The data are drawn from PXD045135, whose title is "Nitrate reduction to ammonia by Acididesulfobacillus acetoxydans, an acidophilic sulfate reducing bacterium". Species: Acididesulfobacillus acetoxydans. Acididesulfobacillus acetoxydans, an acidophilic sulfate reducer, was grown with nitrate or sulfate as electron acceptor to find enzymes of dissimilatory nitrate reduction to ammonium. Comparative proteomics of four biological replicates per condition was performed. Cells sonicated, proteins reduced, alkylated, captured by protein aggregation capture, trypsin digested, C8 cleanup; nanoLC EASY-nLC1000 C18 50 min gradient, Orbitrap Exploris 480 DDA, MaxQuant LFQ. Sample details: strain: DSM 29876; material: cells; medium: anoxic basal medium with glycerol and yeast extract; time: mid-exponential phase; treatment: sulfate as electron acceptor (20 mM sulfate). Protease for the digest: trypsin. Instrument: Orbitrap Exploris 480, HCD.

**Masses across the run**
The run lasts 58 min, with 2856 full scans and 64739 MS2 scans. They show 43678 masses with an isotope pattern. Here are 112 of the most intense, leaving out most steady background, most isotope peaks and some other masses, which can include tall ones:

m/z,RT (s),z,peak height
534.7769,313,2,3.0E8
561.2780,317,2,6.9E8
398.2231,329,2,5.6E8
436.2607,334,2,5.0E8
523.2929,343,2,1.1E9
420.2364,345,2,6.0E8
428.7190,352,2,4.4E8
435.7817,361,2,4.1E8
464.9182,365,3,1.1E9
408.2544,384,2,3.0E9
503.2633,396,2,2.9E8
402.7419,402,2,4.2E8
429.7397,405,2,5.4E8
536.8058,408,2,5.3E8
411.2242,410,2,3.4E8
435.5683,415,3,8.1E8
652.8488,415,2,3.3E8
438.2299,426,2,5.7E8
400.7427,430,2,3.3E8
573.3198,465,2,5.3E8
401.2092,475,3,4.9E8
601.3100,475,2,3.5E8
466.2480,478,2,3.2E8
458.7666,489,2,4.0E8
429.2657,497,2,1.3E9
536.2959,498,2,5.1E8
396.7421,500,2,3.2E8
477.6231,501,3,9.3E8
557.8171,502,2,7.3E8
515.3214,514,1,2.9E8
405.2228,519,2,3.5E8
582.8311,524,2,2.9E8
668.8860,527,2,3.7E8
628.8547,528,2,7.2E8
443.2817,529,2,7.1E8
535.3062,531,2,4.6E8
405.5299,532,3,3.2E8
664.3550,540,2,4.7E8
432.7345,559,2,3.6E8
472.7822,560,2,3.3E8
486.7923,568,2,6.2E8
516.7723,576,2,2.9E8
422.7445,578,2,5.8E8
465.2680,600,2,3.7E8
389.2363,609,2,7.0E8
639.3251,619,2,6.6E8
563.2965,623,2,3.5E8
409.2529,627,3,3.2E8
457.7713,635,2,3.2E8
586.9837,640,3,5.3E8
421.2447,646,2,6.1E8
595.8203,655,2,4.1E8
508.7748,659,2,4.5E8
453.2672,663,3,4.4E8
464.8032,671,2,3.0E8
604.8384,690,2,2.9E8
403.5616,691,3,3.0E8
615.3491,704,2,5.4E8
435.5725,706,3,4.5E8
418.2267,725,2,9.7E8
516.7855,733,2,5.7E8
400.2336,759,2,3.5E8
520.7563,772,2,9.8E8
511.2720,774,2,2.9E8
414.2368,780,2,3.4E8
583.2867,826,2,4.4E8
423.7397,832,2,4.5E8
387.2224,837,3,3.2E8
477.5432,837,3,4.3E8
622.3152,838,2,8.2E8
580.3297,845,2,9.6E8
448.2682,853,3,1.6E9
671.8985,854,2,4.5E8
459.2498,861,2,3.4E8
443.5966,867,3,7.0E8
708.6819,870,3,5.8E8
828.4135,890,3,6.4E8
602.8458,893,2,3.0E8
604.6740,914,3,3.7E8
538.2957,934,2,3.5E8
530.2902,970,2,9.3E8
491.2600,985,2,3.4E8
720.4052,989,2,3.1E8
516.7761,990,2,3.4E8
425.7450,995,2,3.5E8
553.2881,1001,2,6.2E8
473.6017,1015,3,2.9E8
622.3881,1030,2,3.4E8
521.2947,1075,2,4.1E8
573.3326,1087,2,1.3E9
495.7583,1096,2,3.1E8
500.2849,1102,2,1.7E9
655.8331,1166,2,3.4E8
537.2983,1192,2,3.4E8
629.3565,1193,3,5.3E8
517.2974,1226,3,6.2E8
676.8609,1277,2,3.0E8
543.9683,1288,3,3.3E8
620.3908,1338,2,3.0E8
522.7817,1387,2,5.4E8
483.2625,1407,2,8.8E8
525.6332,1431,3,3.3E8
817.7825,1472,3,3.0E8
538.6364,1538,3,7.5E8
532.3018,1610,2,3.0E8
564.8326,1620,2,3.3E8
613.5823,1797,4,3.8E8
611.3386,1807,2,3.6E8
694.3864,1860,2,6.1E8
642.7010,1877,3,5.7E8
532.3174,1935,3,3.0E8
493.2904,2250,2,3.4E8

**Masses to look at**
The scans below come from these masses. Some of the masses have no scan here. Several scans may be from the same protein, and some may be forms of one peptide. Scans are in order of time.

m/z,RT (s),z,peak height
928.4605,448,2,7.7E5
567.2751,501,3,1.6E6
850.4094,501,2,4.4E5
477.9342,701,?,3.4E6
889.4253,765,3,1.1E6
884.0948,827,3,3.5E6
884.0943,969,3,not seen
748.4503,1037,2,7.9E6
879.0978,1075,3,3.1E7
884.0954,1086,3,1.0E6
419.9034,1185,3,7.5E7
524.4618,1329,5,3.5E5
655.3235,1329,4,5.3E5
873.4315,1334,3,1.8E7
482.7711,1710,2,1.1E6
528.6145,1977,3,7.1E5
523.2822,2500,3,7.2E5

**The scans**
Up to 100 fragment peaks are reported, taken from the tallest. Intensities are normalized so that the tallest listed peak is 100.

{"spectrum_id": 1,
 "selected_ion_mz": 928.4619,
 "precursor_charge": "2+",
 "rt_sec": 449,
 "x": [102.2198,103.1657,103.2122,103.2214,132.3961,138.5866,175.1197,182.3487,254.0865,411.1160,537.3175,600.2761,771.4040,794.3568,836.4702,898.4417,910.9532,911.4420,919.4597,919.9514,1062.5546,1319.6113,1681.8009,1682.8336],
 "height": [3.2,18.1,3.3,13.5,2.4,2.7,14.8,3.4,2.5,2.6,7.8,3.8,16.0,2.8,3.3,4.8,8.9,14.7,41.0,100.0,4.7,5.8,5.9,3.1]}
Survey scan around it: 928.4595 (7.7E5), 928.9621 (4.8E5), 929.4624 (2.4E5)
Potential peptides:
#1 QADREGHPEVAEAYKR 0.90
Identified fragments: 175.1197 -> y1+; 537.3175 -> y4+; 600.2761 -> b5+; 771.4040 -> y13++; 794.3568 -> b7+; 836.4702 -> y7+; 919.4597 -> prec-H2O++; 919.9514 -> prec-NH3++; 1062.5546 -> y9+; 1319.6113 -> b12+; 1681.8009 -> b15+

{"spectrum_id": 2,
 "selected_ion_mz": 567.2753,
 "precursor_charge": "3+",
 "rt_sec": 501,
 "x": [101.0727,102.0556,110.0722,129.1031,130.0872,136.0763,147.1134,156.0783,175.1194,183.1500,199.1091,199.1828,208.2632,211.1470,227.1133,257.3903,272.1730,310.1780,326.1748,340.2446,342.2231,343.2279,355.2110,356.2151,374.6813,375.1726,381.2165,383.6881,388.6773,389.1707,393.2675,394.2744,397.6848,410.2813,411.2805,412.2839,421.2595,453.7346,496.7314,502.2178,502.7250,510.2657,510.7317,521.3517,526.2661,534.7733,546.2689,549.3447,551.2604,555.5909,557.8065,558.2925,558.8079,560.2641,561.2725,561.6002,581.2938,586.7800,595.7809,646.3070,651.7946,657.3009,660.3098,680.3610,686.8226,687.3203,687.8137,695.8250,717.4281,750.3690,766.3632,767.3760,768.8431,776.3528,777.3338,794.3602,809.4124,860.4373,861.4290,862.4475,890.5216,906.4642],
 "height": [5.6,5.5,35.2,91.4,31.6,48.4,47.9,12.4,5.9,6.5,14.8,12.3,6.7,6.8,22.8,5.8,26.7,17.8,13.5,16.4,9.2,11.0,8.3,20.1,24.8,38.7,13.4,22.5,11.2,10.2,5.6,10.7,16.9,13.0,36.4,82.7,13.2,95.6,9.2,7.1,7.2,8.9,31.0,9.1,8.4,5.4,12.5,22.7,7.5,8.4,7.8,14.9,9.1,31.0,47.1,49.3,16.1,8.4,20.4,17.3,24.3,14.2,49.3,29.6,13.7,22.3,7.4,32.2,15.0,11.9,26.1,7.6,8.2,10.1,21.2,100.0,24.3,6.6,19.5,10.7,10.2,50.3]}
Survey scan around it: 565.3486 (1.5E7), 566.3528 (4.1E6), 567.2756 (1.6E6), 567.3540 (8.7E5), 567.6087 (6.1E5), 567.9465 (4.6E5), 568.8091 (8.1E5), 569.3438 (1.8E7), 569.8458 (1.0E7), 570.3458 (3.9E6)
Against scan 1, this peptide measures about 156.11 Da lighter. Shared peaks include scan 1's b7+. Moved by the same mass: that scan's y4+ to 381.2165 (y3+ here), y7+ to 680.3610 (y6+ here), y9+ to 906.4642 (y8+ here).
Potential peptides:
#1 QADREGHPEVAEAYK 0.99
Identified fragments: 101.0727 -> a1+; 102.0556 -> E immonium; 110.0722 -> H immonium; 129.1031 -> y1-H2O+; 130.0872 -> y1-NH3+; 136.0763 -> Y immonium; 147.1134 -> y1+; 227.1133 -> b4-H2O++; 310.1780 -> y2+; 326.1748 -> int. PEV; 381.2165 -> y3+; 388.6773 -> b7-H2O++; 389.1707 -> b7-NH3++; 397.6848 -> b7++; 453.7346 -> y8++; 502.2178 -> b9-NH3++; 510.2657 -> y4+; 510.7317 -> b9++; 551.2604 -> b10-H2O++; 560.2641 -> b10++; 561.2725 -> prec-H2O+++; 561.6002 -> prec-NH3+++; 581.2938 -> y5+; 586.7800 -> b11-H2O++; 595.7809 -> b11++; 651.7946 -> b12-NH3++; 657.3009 -> b6+; 660.3098 -> b12++; 680.3610 -> y6+; 686.8226 -> b13-H2O++; 687.3203 -> b13-NH3++; 695.8250 -> b13++; 766.3632 -> a7+; 768.8431 -> b14-NH3++; 776.3528 -> b7-H2O+; 777.3338 -> b7-NH3+; 794.3602 -> b7+; 809.4124 -> y7+; 906.4642 -> y8+

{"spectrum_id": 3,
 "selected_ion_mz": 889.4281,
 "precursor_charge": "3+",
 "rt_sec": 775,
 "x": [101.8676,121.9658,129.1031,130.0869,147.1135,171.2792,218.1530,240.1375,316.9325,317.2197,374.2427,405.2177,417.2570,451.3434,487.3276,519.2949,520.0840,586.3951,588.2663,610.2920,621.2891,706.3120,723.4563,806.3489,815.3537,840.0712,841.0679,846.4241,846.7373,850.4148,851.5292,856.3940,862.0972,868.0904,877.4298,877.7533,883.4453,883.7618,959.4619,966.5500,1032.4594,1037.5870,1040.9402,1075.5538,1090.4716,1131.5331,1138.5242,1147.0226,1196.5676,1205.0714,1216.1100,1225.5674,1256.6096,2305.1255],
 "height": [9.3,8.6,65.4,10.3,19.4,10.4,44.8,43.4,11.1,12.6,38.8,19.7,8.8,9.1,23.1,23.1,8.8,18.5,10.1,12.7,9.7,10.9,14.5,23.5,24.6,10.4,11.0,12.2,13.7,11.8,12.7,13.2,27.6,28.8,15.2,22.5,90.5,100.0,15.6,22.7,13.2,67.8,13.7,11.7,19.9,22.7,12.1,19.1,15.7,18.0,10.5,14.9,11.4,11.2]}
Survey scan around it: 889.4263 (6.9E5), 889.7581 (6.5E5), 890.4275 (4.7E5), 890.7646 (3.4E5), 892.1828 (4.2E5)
Potential peptides:
#1 EKFSEKNESGM[Oxidation]QW[Dioxidation]ADQHVIGVAK 0.90
Identified fragments: 129.1031 -> y1-H2O+; 130.0869 -> y1-NH3+; 147.1135 -> y1+; 218.1530 -> y2+; 240.1375 -> b2-H2O+; 317.2197 -> y3+; 374.2427 -> y4+; 405.2177 -> b3+; 487.3276 -> y5+; 519.2949 -> y10++; 586.3951 -> y6+; 621.2891 -> b5+; 706.3120 -> b12++; 723.4563 -> y7+; 806.3489 -> b13-H2O++; 815.3537 -> b13++; 851.5292 -> y8+; 868.0904 -> prec-CH4SO+++; 883.7618 -> prec-NH3+++; 959.4619 -> y17++; 966.5500 -> y9+; 1037.5870 -> y10+; 1040.9402 -> b17++; 1090.4716 -> b18++; 1131.5331 -> y20++; 1138.5242 -> b19-NH3++; 1147.0226 -> b19++; 1196.5676 -> y21-NH3++; 1205.0714 -> y21++

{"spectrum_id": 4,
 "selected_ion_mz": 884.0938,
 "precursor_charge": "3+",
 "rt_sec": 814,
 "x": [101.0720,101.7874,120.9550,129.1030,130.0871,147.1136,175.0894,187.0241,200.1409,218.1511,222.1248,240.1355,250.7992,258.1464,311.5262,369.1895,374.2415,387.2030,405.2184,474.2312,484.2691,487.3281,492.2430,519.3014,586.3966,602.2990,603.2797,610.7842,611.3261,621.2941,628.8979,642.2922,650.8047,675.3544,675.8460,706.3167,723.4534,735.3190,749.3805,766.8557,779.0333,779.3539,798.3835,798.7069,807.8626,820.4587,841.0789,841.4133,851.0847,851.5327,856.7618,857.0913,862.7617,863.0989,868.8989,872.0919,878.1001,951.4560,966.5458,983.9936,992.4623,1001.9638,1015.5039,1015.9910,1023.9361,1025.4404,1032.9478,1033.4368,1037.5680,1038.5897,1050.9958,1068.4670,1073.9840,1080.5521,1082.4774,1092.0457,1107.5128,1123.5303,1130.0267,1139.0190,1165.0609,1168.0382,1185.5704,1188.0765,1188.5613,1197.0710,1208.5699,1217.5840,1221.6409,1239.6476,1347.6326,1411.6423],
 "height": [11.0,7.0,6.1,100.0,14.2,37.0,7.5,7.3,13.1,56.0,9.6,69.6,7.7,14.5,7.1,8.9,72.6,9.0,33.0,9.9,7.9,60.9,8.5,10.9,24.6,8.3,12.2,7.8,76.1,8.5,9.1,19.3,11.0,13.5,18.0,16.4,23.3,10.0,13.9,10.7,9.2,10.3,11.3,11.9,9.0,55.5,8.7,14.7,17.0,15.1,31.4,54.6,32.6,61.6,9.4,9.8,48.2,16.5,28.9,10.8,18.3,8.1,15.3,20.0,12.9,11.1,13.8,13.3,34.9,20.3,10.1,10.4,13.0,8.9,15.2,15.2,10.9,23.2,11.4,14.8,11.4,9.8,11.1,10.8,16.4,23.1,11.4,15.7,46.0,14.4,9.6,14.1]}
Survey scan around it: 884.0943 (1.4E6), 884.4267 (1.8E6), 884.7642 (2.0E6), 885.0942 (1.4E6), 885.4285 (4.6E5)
Relative to scan 3, this peptide measures about 16.00 Da lighter. Recurring here: scan 3's y2+, y4+, y5+, y6+, y7+, y9+, y10+ and y10++. Shifted by that mass, divided by the ion's charge: scan 3's b17++ to 1032.9478, b18++ to 1082.4774, b19++ to 1139.0190, y17++ to 951.4560, y20++ to 1123.5303.
Potential peptides:
#1 EKFSEKNESGM[Oxidation]QW[Oxidation]ADQHVIGVAK 0.90
Identified fragments: 101.0720 -> Q immonium; 129.1030 -> y1-H2O+; 130.0871 -> y1-NH3+; 147.1136 -> y1+; 200.1409 -> y2-H2O+; 218.1511 -> y2+; 240.1355 -> b2-H2O+; 258.1464 -> b2+; 374.2415 -> y4+; 387.2030 -> b3-H2O+; 405.2184 -> b3+; 474.2312 -> b4-H2O+; 487.3281 -> y5+; 492.2430 -> b4+; 519.3014 -> y10++; 586.3966 -> y6+; 603.2797 -> b5-H2O+; 611.3261 -> y11-H2O++; 621.2941 -> b5+; 642.2922 -> b11++; 675.3544 -> y12-H2O++; 675.8460 -> y12-NH3++; 706.3167 -> b12++; 723.4534 -> y7+; 749.3805 -> b6+; 798.3835 -> y21+++; 841.0789 -> y22+++; 841.4133 -> y22+++ M+1; 862.7617 -> prec-CH4SO+++; 863.0989 -> prec-CH4SO+++ M+1; 878.1001 -> prec-H2O+++; 951.4560 -> y17++; 966.5458 -> y9+; 992.4623 -> b8+; 1015.5039 -> y18++; 1023.9361 -> b17-H2O++; 1032.9478 -> b17++; 1037.5680 -> y10+; 1073.9840 -> b18-NH3++; 1082.4774 -> b18++; 1123.5303 -> y20++; 1130.0267 -> b19-H2O++; 1139.0190 -> b19++; 1188.0765 -> y21-H2O++; 1188.5613 -> y21-NH3++; 1197.0710 -> y21++; 1208.5699 -> b21-NH3++; 1221.6409 -> y11-H2O+; 1239.6476 -> y11+; 1347.6326 -> b12-CH4SO+; 1411.6423 -> b12+

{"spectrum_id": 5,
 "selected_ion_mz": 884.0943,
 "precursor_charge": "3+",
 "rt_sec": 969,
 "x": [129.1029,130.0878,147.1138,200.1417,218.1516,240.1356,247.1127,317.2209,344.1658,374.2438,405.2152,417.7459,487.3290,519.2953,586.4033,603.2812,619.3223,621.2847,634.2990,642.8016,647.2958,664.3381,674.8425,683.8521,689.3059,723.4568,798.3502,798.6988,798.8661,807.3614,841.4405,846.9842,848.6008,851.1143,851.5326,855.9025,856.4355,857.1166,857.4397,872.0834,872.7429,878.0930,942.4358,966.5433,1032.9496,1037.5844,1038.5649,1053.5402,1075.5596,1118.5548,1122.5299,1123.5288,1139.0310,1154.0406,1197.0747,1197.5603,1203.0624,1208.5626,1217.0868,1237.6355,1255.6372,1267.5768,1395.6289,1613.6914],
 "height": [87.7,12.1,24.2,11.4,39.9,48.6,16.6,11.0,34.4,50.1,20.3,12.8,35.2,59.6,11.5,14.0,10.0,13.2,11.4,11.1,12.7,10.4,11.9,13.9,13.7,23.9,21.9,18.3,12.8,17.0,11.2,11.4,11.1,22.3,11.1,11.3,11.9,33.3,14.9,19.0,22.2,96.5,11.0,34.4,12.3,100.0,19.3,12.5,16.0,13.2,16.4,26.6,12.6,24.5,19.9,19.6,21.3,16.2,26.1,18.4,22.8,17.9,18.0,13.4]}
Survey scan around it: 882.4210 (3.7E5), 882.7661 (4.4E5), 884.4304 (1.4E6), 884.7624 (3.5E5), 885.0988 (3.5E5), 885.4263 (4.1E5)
Compared with scan 3, this peptide measures about 16.00 Da lighter. The peaks in common include scan 3's y3+, y4+, y5+, y6+, y7+, y9+, y10+ and y10++. Moved by the same mass, divided by the ion's charge: that scan's b13++ to 807.3614, b17++ to 1032.9496, b19++ to 1139.0310, y20++ to 1123.5288, y21++ to 1197.0747.
Potential peptides:
#1 EKFSEKNESGMQW[Dioxidation]ADQHVIGVAK 0.90
Identified fragments: 129.1029 -> y1-H2O+; 130.0878 -> y1-NH3+; 147.1138 -> y1+; 200.1417 -> y2-H2O+; 218.1516 -> y2+; 240.1356 -> b2-H2O+; 317.2209 -> y3+; 374.2438 -> y4+; 405.2152 -> b3+; 417.7459 -> y8-NH3++; 487.3290 -> y5+; 519.2953 -> y10++; 586.4033 -> y6+; 603.2812 -> b5-H2O+; 619.3223 -> y11-H2O++; 621.2847 -> b5+; 634.2990 -> b11++; 683.8521 -> y12-NH3++; 689.3059 -> b12-H2O++; 723.4568 -> y7+; 798.3502 -> b13-H2O++; 807.3614 -> b13++; 878.0930 -> prec-H2O+++; 942.4358 -> y17-H2O++; 966.5433 -> y9+; 1032.9496 -> b17++; 1037.5844 -> y10+; 1123.5288 -> y20++; 1139.0310 -> b19++; 1197.0747 -> y21++; 1208.5626 -> b21-NH3++; 1217.0868 -> b21++; 1237.6355 -> y11-H2O+; 1255.6372 -> y11+; 1267.5768 -> b11+; 1395.6289 -> b12+; 1613.6914 -> b13+

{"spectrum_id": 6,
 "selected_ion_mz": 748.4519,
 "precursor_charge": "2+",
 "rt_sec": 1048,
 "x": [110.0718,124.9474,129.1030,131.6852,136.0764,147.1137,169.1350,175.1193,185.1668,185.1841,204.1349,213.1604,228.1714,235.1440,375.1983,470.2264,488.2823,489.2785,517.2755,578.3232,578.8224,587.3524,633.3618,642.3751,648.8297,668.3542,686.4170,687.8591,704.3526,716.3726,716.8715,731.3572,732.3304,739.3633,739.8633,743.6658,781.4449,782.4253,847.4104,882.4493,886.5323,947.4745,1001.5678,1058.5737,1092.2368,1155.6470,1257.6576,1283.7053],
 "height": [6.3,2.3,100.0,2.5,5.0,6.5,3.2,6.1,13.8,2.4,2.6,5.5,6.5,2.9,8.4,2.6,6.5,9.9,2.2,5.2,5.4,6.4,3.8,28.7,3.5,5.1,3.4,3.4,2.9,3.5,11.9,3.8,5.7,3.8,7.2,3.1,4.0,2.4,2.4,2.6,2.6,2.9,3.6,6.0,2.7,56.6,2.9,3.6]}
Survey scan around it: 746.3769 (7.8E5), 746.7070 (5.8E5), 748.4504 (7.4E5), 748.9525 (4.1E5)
Potential peptides:
#1 IVKPGDTVVVIGGGGK 0.99
Identified fragments: 129.1030 -> y1-H2O+; 147.1137 -> y1+; 185.1668 -> a2+; 204.1349 -> y2+; 213.1604 -> b2+; 228.1714 -> int. VK; 375.1983 -> y5+; 470.2264 -> int. PGDTV; 488.2823 -> y6+; 578.3232 -> y13++; 578.8224 -> y13++ M+1; 587.3524 -> y7+; 633.3618 -> y14-H2O++; 642.3751 -> y14++; 686.4170 -> y8+; 886.5323 -> y10+; 1001.5678 -> y11+; 1058.5737 -> y12+; 1155.6470 -> y13+

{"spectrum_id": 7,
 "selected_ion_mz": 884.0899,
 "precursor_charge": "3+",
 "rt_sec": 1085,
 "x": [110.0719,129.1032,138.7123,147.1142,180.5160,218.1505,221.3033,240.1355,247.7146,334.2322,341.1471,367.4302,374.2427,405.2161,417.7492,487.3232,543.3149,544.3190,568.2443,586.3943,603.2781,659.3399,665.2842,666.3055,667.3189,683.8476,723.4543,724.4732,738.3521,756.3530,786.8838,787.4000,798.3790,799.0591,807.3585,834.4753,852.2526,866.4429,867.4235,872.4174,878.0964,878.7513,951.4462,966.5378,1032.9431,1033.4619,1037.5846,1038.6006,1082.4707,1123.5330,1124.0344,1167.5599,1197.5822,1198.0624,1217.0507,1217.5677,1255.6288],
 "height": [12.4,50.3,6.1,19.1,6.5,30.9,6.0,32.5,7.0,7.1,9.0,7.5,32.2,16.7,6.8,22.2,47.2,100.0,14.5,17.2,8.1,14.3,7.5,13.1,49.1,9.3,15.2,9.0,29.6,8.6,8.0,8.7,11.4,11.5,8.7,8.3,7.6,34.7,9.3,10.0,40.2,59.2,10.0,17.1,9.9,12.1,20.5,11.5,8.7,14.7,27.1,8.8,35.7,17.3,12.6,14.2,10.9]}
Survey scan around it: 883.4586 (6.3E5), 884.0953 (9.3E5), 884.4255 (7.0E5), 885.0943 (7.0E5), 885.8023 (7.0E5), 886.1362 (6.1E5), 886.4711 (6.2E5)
Same precursor as scan 5, but 2 min later. Recurring here: that scan's y4+, y5+, y6+, y7+, y9+, y10+, y11+ and y20++.
Potential peptides:
#1 EKFSEKNESGMQW[Dioxidation]ADQHVIGVAK 0.80
#2 EKFSEKNESGM[Dioxidation]QWADQHVIGVAK 0.05
#3 none of these 0.15
Identified fragments, taking the likeliest candidate: 110.0719 -> H immonium; 129.1032 -> y1-H2O+; 147.1142 -> y1+; 218.1505 -> y2+; 240.1355 -> b2-H2O+; 374.2427 -> y4+; 405.2161 -> b3+; 417.7492 -> y8-NH3++; 487.3232 -> y5+; 586.3943 -> y6+; 603.2781 -> b5-H2O+; 683.8476 -> y12-NH3++; 723.4543 -> y7+; 798.3790 -> y21+++; 807.3585 -> b13++; 834.4753 -> y8-NH3+; 878.0964 -> prec-H2O+++; 951.4462 -> y17++; 966.5378 -> y9+; 1032.9431 -> b17++; 1037.5846 -> y10+; 1082.4707 -> b18++; 1123.5330 -> y20++; 1124.0344 -> y20++ M+1; 1217.0507 -> b21++; 1255.6288 -> y11+

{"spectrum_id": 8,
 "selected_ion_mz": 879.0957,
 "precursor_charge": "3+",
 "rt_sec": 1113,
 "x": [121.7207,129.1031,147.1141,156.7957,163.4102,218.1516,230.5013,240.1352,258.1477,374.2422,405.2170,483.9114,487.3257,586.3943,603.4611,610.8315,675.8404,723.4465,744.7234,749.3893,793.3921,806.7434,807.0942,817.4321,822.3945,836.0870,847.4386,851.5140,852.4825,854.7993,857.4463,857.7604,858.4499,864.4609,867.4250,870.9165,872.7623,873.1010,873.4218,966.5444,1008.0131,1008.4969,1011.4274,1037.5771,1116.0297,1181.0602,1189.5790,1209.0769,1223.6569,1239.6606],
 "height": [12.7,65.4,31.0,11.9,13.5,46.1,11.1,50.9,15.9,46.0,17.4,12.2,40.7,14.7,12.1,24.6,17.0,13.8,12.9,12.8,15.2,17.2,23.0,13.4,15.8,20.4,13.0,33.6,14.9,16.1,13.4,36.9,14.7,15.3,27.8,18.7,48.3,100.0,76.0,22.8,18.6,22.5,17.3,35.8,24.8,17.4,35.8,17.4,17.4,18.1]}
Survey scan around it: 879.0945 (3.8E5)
Compared with scan 4, the neutral mass is about 14.99 Da lighter. Recurring here: scan 4's y1+, y2+, y4+, y5+, y6+, y7+, y9+ and y10+. Shifted by that mass, divided by the ion's charge: that scan's y20++ to 1116.0297, y21++ to 1189.5790.
Potential peptides:
#1 EKFSEKNESGM[Oxidation]Q[Deamidated]WADQHVIGVAK 0.55
#2 EKFSEKNESGMQ[Deamidated]W[Oxidation]ADQHVIGVAK 0.20
#3 EKFSEKN[Deamidated]ESGM[Oxidation]QWADQHVIGVAK 0.15
Identified fragments, taking the likeliest candidate: 129.1031 -> y1-H2O+; 147.1141 -> y1+; 218.1516 -> y2+; 240.1352 -> b2-H2O+; 258.1477 -> b2+; 374.2422 -> y4+; 405.2170 -> b3+; 487.3257 -> y5+; 586.3943 -> y6+; 723.4465 -> y7+; 749.3893 -> b6+; 822.3945 -> y15++; 851.5140 -> y8+; 857.7604 -> prec-CH4SO+++; 873.1010 -> prec-H2O+++; 873.4218 -> prec-NH3+++; 966.5444 -> y9+; 1037.5771 -> y10+; 1116.0297 -> y20++; 1181.0602 -> y21-NH3++; 1189.5790 -> y21++; 1223.6569 -> y11+

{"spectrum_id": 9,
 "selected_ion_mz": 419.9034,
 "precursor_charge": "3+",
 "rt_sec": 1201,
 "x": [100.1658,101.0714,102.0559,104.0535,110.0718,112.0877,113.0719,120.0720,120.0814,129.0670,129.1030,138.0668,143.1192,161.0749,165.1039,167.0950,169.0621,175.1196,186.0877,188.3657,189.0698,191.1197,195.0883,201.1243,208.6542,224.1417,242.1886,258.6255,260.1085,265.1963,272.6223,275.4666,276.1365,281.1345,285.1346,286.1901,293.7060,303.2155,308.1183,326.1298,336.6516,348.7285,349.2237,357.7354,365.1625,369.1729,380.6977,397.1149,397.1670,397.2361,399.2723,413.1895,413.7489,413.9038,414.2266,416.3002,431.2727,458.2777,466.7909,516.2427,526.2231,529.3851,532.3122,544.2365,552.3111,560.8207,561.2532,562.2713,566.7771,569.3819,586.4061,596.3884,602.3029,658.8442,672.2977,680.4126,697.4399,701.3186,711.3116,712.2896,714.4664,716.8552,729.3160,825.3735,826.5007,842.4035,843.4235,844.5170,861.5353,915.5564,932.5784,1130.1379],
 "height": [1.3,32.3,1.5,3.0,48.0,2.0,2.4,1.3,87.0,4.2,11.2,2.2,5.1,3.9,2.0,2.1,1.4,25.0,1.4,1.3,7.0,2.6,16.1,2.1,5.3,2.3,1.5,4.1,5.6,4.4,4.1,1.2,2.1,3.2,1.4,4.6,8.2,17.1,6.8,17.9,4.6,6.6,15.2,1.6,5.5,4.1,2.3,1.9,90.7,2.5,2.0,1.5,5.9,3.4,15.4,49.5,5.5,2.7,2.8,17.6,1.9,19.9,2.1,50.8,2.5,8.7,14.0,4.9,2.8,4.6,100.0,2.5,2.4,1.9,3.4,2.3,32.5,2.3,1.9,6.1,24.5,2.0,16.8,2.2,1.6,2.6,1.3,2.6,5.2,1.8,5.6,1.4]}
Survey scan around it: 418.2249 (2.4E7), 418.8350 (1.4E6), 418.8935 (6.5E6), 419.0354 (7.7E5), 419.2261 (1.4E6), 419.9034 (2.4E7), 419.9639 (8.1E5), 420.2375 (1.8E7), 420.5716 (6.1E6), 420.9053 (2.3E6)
Potential peptides:
#1 HGMAFQGLLKR 0.99
Identified fragments: 101.0714 -> Q immonium; 104.0535 -> M immonium; 110.0718 -> H immonium; 112.0877 -> R-NH3 immonium; 120.0814 -> F immonium; 161.0749 -> int. GM-CO; 167.0950 -> a2+; 175.1196 -> y1+; 186.0877 -> int. QG; 189.0698 -> int. GM; 195.0883 -> b2+; 208.6542 -> y3++; 242.1886 -> int. LK; 260.1085 -> int. GMA; 265.1963 -> y4++; 272.6223 -> b5++; 276.1365 -> int. FQ; 286.1901 -> y2-NH3+; 293.7060 -> y5++; 303.2155 -> y2+; 308.1183 -> b3-H2O+; 326.1298 -> b3+; 336.6516 -> b6++; 349.2237 -> y6-NH3++; 357.7354 -> y6++; 365.1625 -> b7++; 369.1729 -> a4+; 397.1670 -> b4+; 399.2723 -> y3-NH3+; 413.1895 -> b8-NH3++; 413.9038 -> prec-H2O+++; 414.2266 -> prec-NH3+++; 416.3002 -> y3+; 431.2727 -> y7++; 458.2777 -> y8-NH3++; 466.7909 -> y8++; 516.2427 -> a5+; 526.2231 -> b5-H2O+; 529.3851 -> y4+; 532.3122 -> y9++; 544.2365 -> b5+; 552.3111 -> y10-NH3++; 560.8207 -> y10++; 569.3819 -> y5-NH3+; 586.4061 -> y5+; 672.2977 -> b6+; 697.4399 -> y6-NH3+; 701.3186 -> a7+; 711.3116 -> b7-H2O+; 712.2896 -> b7-NH3+; 714.4664 -> y6+; 729.3160 -> b7+; 825.3735 -> b8-NH3+; 842.4035 -> b8+; 861.5353 -> y7+; 932.5784 -> y8+

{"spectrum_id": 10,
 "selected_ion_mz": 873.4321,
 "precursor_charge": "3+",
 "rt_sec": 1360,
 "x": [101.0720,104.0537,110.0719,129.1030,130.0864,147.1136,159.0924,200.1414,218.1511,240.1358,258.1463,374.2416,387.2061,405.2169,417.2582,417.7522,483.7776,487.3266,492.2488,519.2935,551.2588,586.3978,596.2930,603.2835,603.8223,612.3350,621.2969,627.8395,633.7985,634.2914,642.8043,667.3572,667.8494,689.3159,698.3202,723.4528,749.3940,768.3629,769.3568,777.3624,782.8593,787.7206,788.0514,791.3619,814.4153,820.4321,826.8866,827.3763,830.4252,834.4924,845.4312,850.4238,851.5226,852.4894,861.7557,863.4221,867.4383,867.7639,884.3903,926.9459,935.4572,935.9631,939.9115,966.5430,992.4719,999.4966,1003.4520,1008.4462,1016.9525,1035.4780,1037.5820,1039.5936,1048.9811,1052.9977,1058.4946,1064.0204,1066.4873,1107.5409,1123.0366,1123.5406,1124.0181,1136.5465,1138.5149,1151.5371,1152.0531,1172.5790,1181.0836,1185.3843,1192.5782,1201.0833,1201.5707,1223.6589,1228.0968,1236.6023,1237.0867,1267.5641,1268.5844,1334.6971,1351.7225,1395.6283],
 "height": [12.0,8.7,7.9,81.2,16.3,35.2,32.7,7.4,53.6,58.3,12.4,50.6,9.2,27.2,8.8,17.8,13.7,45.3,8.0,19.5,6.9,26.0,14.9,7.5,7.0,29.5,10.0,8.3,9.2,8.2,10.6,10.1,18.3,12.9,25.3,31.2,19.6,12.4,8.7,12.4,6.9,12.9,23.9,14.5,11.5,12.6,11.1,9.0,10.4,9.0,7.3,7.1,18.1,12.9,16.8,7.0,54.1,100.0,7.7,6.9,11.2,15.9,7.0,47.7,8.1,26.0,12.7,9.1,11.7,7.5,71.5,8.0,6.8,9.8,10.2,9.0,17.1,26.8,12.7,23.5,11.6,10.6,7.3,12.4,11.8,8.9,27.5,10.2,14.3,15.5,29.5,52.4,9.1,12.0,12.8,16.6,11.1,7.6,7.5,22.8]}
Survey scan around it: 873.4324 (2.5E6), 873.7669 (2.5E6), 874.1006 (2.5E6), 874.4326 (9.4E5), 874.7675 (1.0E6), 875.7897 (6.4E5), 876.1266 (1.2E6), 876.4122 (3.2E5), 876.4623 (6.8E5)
Against scan 4, the neutral mass is about 31.99 Da lighter. Shared peaks include that scan's y2+, y4+, y5+, y6+, y7+, y9+, y10+ and y10++. Moved by the same mass, divided by the ion's charge: scan 4's b17++ to 1016.9525, b18++ to 1066.4873, b19++ to 1123.0366, y17++ to 935.4572, y18++ to 999.4966.
Potential peptides:
#1 EKFSEKNESGMQWADQHVIGVAK 0.99
Identified fragments: 101.0720 -> Q immonium; 104.0537 -> M immonium; 110.0719 -> H immonium; 129.1030 -> y1-H2O+; 130.0864 -> y1-NH3+; 147.1136 -> y1+; 159.0924 -> W immonium; 200.1414 -> y2-H2O+; 218.1511 -> y2+; 240.1358 -> b2-H2O+; 258.1463 -> b2+; 374.2416 -> y4+; 387.2061 -> b3-H2O+; 405.2169 -> b3+; 417.7522 -> y8-NH3++; 483.7776 -> y9++; 487.3266 -> y5+; 492.2488 -> b4+; 519.2935 -> y10++; 586.3978 -> y6+; 603.2835 -> b5-H2O+; 603.8223 -> y11-NH3++; 612.3350 -> y11++; 621.2969 -> b5+; 634.2914 -> b11++; 667.3572 -> y12-H2O++; 667.8494 -> y12-NH3++; 689.3159 -> b12-H2O++; 698.3202 -> b12++; 723.4528 -> y7+; 749.3940 -> b6+; 782.8593 -> b13-NH3++; 787.7206 -> y21+++; 788.0514 -> y21+++ M+1; 791.3619 -> b13++; 826.8866 -> b14++; 830.4252 -> y22+++; 834.4924 -> y8-NH3+; 845.4312 -> b7-H2O+; 851.5226 -> y8+; 863.4221 -> b7+; 867.4383 -> prec-H2O+++; 867.7639 -> prec-NH3+++; 884.3903 -> b15++; 926.9459 -> y17-NH3++; 935.4572 -> y17++; 935.9631 -> y17++ M+1; 939.9115 -> b16-NH3++; 966.5430 -> y9+; 992.4719 -> b8+; 999.4966 -> y18++; 1008.4462 -> b17-NH3++; 1016.9525 -> b17++; 1037.5820 -> y10+; 1064.0204 -> y19++; 1066.4873 -> b18++; 1107.5409 -> y20++; 1123.0366 -> b19++; 1123.5406 -> b19++ M+1; 1136.5465 -> b10+; 1151.5371 -> b20++; 1172.5790 -> y21-NH3++; 1181.0836 -> y21++; 1192.5782 -> b21-NH3++; 1201.0833 -> b21++; 1223.6589 -> y11+; 1228.0968 -> b22-NH3++; 1236.6023 -> b22++; 1267.5641 -> b11+; 1334.6971 -> y12-NH3+; 1351.7225 -> y12+; 1395.6283 -> b12+

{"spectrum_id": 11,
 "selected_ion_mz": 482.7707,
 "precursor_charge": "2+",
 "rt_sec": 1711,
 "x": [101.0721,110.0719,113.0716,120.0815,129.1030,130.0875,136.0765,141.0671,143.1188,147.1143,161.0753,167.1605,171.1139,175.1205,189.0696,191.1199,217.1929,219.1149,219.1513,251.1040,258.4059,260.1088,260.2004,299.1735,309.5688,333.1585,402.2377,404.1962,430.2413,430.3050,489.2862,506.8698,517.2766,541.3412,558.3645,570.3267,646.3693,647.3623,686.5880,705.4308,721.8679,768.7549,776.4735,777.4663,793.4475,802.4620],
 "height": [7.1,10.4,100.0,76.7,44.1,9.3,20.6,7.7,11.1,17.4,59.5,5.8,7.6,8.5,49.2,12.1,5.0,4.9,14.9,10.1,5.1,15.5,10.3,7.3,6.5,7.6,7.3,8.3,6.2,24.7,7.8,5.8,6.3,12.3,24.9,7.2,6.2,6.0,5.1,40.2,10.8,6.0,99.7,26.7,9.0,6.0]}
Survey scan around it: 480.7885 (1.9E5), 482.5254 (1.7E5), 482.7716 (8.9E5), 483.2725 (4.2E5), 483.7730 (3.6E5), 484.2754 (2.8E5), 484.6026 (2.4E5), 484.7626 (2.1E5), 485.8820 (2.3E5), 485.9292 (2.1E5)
Potential peptides:
#1 GMAFQGLLK 0.99
Identified fragments: 101.0721 -> Q immonium; 120.0815 -> F immonium; 129.1030 -> y1-H2O+; 130.0875 -> y1-NH3+; 143.1188 -> int. GL-CO; 147.1143 -> y1+; 161.0753 -> a2+; 171.1139 -> int. GL; 189.0696 -> b2+; 191.1199 -> int. AF-CO; 219.1149 -> int. AF; 260.1088 -> b3+; 260.2004 -> y2+; 299.1735 -> int. QGL; 333.1585 -> int. FQG; 404.1962 -> int. AFQG; 430.3050 -> y4+; 541.3412 -> y5-NH3+; 558.3645 -> y5+; 705.4308 -> y6+; 776.4735 -> y7+

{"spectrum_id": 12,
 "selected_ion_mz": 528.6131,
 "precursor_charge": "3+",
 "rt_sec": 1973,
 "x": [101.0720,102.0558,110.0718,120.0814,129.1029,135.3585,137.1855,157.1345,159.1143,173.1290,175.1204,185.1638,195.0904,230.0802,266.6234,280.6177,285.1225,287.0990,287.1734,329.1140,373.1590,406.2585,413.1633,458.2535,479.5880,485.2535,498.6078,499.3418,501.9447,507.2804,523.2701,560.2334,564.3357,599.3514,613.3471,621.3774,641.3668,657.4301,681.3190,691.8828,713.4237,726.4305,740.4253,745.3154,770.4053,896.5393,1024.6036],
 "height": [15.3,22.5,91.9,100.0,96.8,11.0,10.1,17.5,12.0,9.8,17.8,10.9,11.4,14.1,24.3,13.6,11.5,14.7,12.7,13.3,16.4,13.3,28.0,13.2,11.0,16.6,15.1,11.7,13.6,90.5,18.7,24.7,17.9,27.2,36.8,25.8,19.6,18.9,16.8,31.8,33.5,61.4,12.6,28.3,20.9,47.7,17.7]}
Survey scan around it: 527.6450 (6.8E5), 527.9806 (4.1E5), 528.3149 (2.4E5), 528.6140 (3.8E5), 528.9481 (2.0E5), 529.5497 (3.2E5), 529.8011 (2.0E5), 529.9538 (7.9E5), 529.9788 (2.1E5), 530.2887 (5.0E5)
Potential peptides:
#1 HGM[Oxidation]AFQGLLKRYF 0.99
Identified fragments: 101.0720 -> Q immonium; 110.0718 -> H immonium; 120.0814 -> F immonium; 195.0904 -> b2+; 280.6177 -> b5++; 373.1590 -> b7++; 413.1633 -> b4+; 485.2535 -> y3+; 507.2804 -> prec-CH4SO+++; 560.2334 -> b5+; 613.3471 -> y4+; 681.3190 -> b7-CH4SO+; 726.4305 -> y5+; 745.3154 -> b7+; 896.5393 -> y7+; 1024.6036 -> y8+

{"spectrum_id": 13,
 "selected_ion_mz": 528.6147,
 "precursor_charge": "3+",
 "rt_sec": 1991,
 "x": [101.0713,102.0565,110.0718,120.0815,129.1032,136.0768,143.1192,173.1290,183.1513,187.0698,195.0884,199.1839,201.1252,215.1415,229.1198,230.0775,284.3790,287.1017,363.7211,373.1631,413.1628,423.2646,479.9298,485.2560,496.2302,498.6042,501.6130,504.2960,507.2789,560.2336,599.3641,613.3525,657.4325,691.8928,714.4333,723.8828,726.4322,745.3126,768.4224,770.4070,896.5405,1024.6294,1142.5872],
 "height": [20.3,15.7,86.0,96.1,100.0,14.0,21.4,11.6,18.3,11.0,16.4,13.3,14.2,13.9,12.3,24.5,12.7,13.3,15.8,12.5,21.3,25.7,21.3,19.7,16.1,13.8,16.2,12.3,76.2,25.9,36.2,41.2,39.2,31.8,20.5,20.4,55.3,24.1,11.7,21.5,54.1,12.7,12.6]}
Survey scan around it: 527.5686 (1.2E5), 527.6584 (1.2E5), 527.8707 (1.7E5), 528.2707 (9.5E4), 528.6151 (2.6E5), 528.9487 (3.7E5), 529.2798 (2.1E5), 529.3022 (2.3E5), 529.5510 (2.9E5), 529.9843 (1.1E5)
The same precursor as scan 12 and at about the same time. The peaks in common include scan 12's b4+, b5+, b7+, b7++, y3+, y4+, y5+ and y7+.
Potential peptides:
#1 HGM[Oxidation]AFQGLLKRYF 0.99
Identified fragments: 101.0713 -> Q immonium; 110.0718 -> H immonium; 120.0815 -> F immonium; 136.0768 -> Y immonium; 195.0884 -> b2+; 363.7211 -> y5++; 373.1631 -> b7++; 413.1628 -> b4+; 485.2560 -> y3+; 496.2302 -> b5-CH4SO+; 504.2960 -> y8-NH3++; 507.2789 -> prec-CH4SO+++; 560.2336 -> b5+; 613.3525 -> y4+; 723.8828 -> y12++; 726.4322 -> y5+; 745.3126 -> b7+; 896.5405 -> y7+

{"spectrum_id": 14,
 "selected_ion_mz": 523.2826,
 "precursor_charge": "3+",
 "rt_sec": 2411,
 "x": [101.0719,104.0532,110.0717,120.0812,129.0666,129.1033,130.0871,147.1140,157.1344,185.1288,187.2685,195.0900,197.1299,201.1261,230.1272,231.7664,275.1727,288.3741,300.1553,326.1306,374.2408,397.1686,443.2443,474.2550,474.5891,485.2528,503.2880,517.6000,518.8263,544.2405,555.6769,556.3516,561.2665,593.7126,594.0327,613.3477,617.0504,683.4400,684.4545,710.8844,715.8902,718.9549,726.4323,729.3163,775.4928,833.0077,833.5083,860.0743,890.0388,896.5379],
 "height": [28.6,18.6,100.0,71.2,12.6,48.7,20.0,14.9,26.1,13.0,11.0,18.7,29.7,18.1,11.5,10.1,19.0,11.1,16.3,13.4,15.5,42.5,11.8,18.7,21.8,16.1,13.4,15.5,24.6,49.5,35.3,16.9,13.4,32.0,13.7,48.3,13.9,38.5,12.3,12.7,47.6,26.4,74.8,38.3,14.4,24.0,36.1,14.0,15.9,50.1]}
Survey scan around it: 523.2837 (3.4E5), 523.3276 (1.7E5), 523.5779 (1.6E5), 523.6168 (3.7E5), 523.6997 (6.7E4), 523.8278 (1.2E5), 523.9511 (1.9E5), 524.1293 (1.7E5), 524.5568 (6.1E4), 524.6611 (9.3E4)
Against scan 12, this peptide measures about 15.99 Da lighter. Recurring here: that scan's b2+, y3+, y4+, y5+ and y7+. Shifted by that mass: scan 12's b4+ to 397.1686, b5+ to 544.2405, b7+ to 729.3163.
Potential peptides:
#1 HGMAFQGLLKRYF 0.99
Identified fragments: 101.0719 -> Q immonium; 104.0532 -> M immonium; 110.0717 -> H immonium; 120.0812 -> F immonium; 195.0900 -> b2+; 326.1306 -> b3+; 397.1686 -> b4+; 485.2528 -> y3+; 517.6000 -> prec-NH3+++; 544.2405 -> b5+; 613.3477 -> y4+; 715.8902 -> y12++; 726.4323 -> y5+; 729.3163 -> b7+; 896.5379 -> y7+

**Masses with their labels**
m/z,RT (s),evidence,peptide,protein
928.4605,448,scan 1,QADREGHPEVAEAYKR,Ferritin- like diiron domain protein (A0A8S0WDX7)
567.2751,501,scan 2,QADREGHPEVAEAYK,Ferritin- like diiron domain protein (A0A8S0WDX7)
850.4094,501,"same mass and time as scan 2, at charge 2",QADREGHPEVAEAYK,Ferritin- like diiron domain protein (A0A8S0WDX7)
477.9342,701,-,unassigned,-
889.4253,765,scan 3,EKFSEKNESGM[Oxidation]QW[Dioxidation]ADQHVIGVAK,Ferritin- like diiron domain protein (A0A8S0WDX7)
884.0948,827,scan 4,EKFSEKNESGM[Oxidation]QW[Oxidation]ADQHVIGVAK,Ferritin- like diiron domain protein (A0A8S0WDX7)
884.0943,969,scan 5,EKFSEKNESGMQW[Dioxidation]ADQHVIGVAK,Ferritin- like diiron domain protein (A0A8S0WDX7)
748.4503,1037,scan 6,IVKPGDTVVVIGGGGK,"L-erythro-3,5-diaminohexanoate dehydrogenase (A0A8S0XBM3)"
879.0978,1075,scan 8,EKFSEKNESGM[Oxidation]Q[Deamidated]WADQHVIGVAK (site uncertain),Ferritin- like diiron domain protein (A0A8S0WDX7)
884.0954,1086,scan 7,EKFSEKNESGMQW[Dioxidation]ADQHVIGVAK (site uncertain),Ferritin- like diiron domain protein (A0A8S0WDX7)
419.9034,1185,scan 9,HGMAFQGLLKR,Ferritin- like diiron domain protein (A0A8S0WDX7)
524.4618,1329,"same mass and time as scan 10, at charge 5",EKFSEKNESGMQWADQHVIGVAK,Ferritin- like diiron domain protein (A0A8S0WDX7)
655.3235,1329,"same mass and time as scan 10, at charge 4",EKFSEKNESGMQWADQHVIGVAK,Ferritin- like diiron domain protein (A0A8S0WDX7)
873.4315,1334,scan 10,EKFSEKNESGMQWADQHVIGVAK,Ferritin- like diiron domain protein (A0A8S0WDX7)
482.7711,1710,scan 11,GMAFQGLLK,Ferritin- like diiron domain protein (A0A8S0WDX7)
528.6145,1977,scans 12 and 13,HGM[Oxidation]AFQGLLKRYF,Ferritin- like diiron domain protein (A0A8S0WDX7)
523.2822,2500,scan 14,HGMAFQGLLKRYF,Ferritin- like diiron domain protein (A0A8S0WDX7)

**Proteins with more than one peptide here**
- Scans 1, 2, 3, 4, 5, 7, 8, 9, 10, 11, 12, 13 and 14: 6 peptides of Ferritin- like diiron domain protein (DEACI_0288, A0A8S0WDX7). These scans cover residues 30-52, 82-97 and 168-180 of its 180 residues.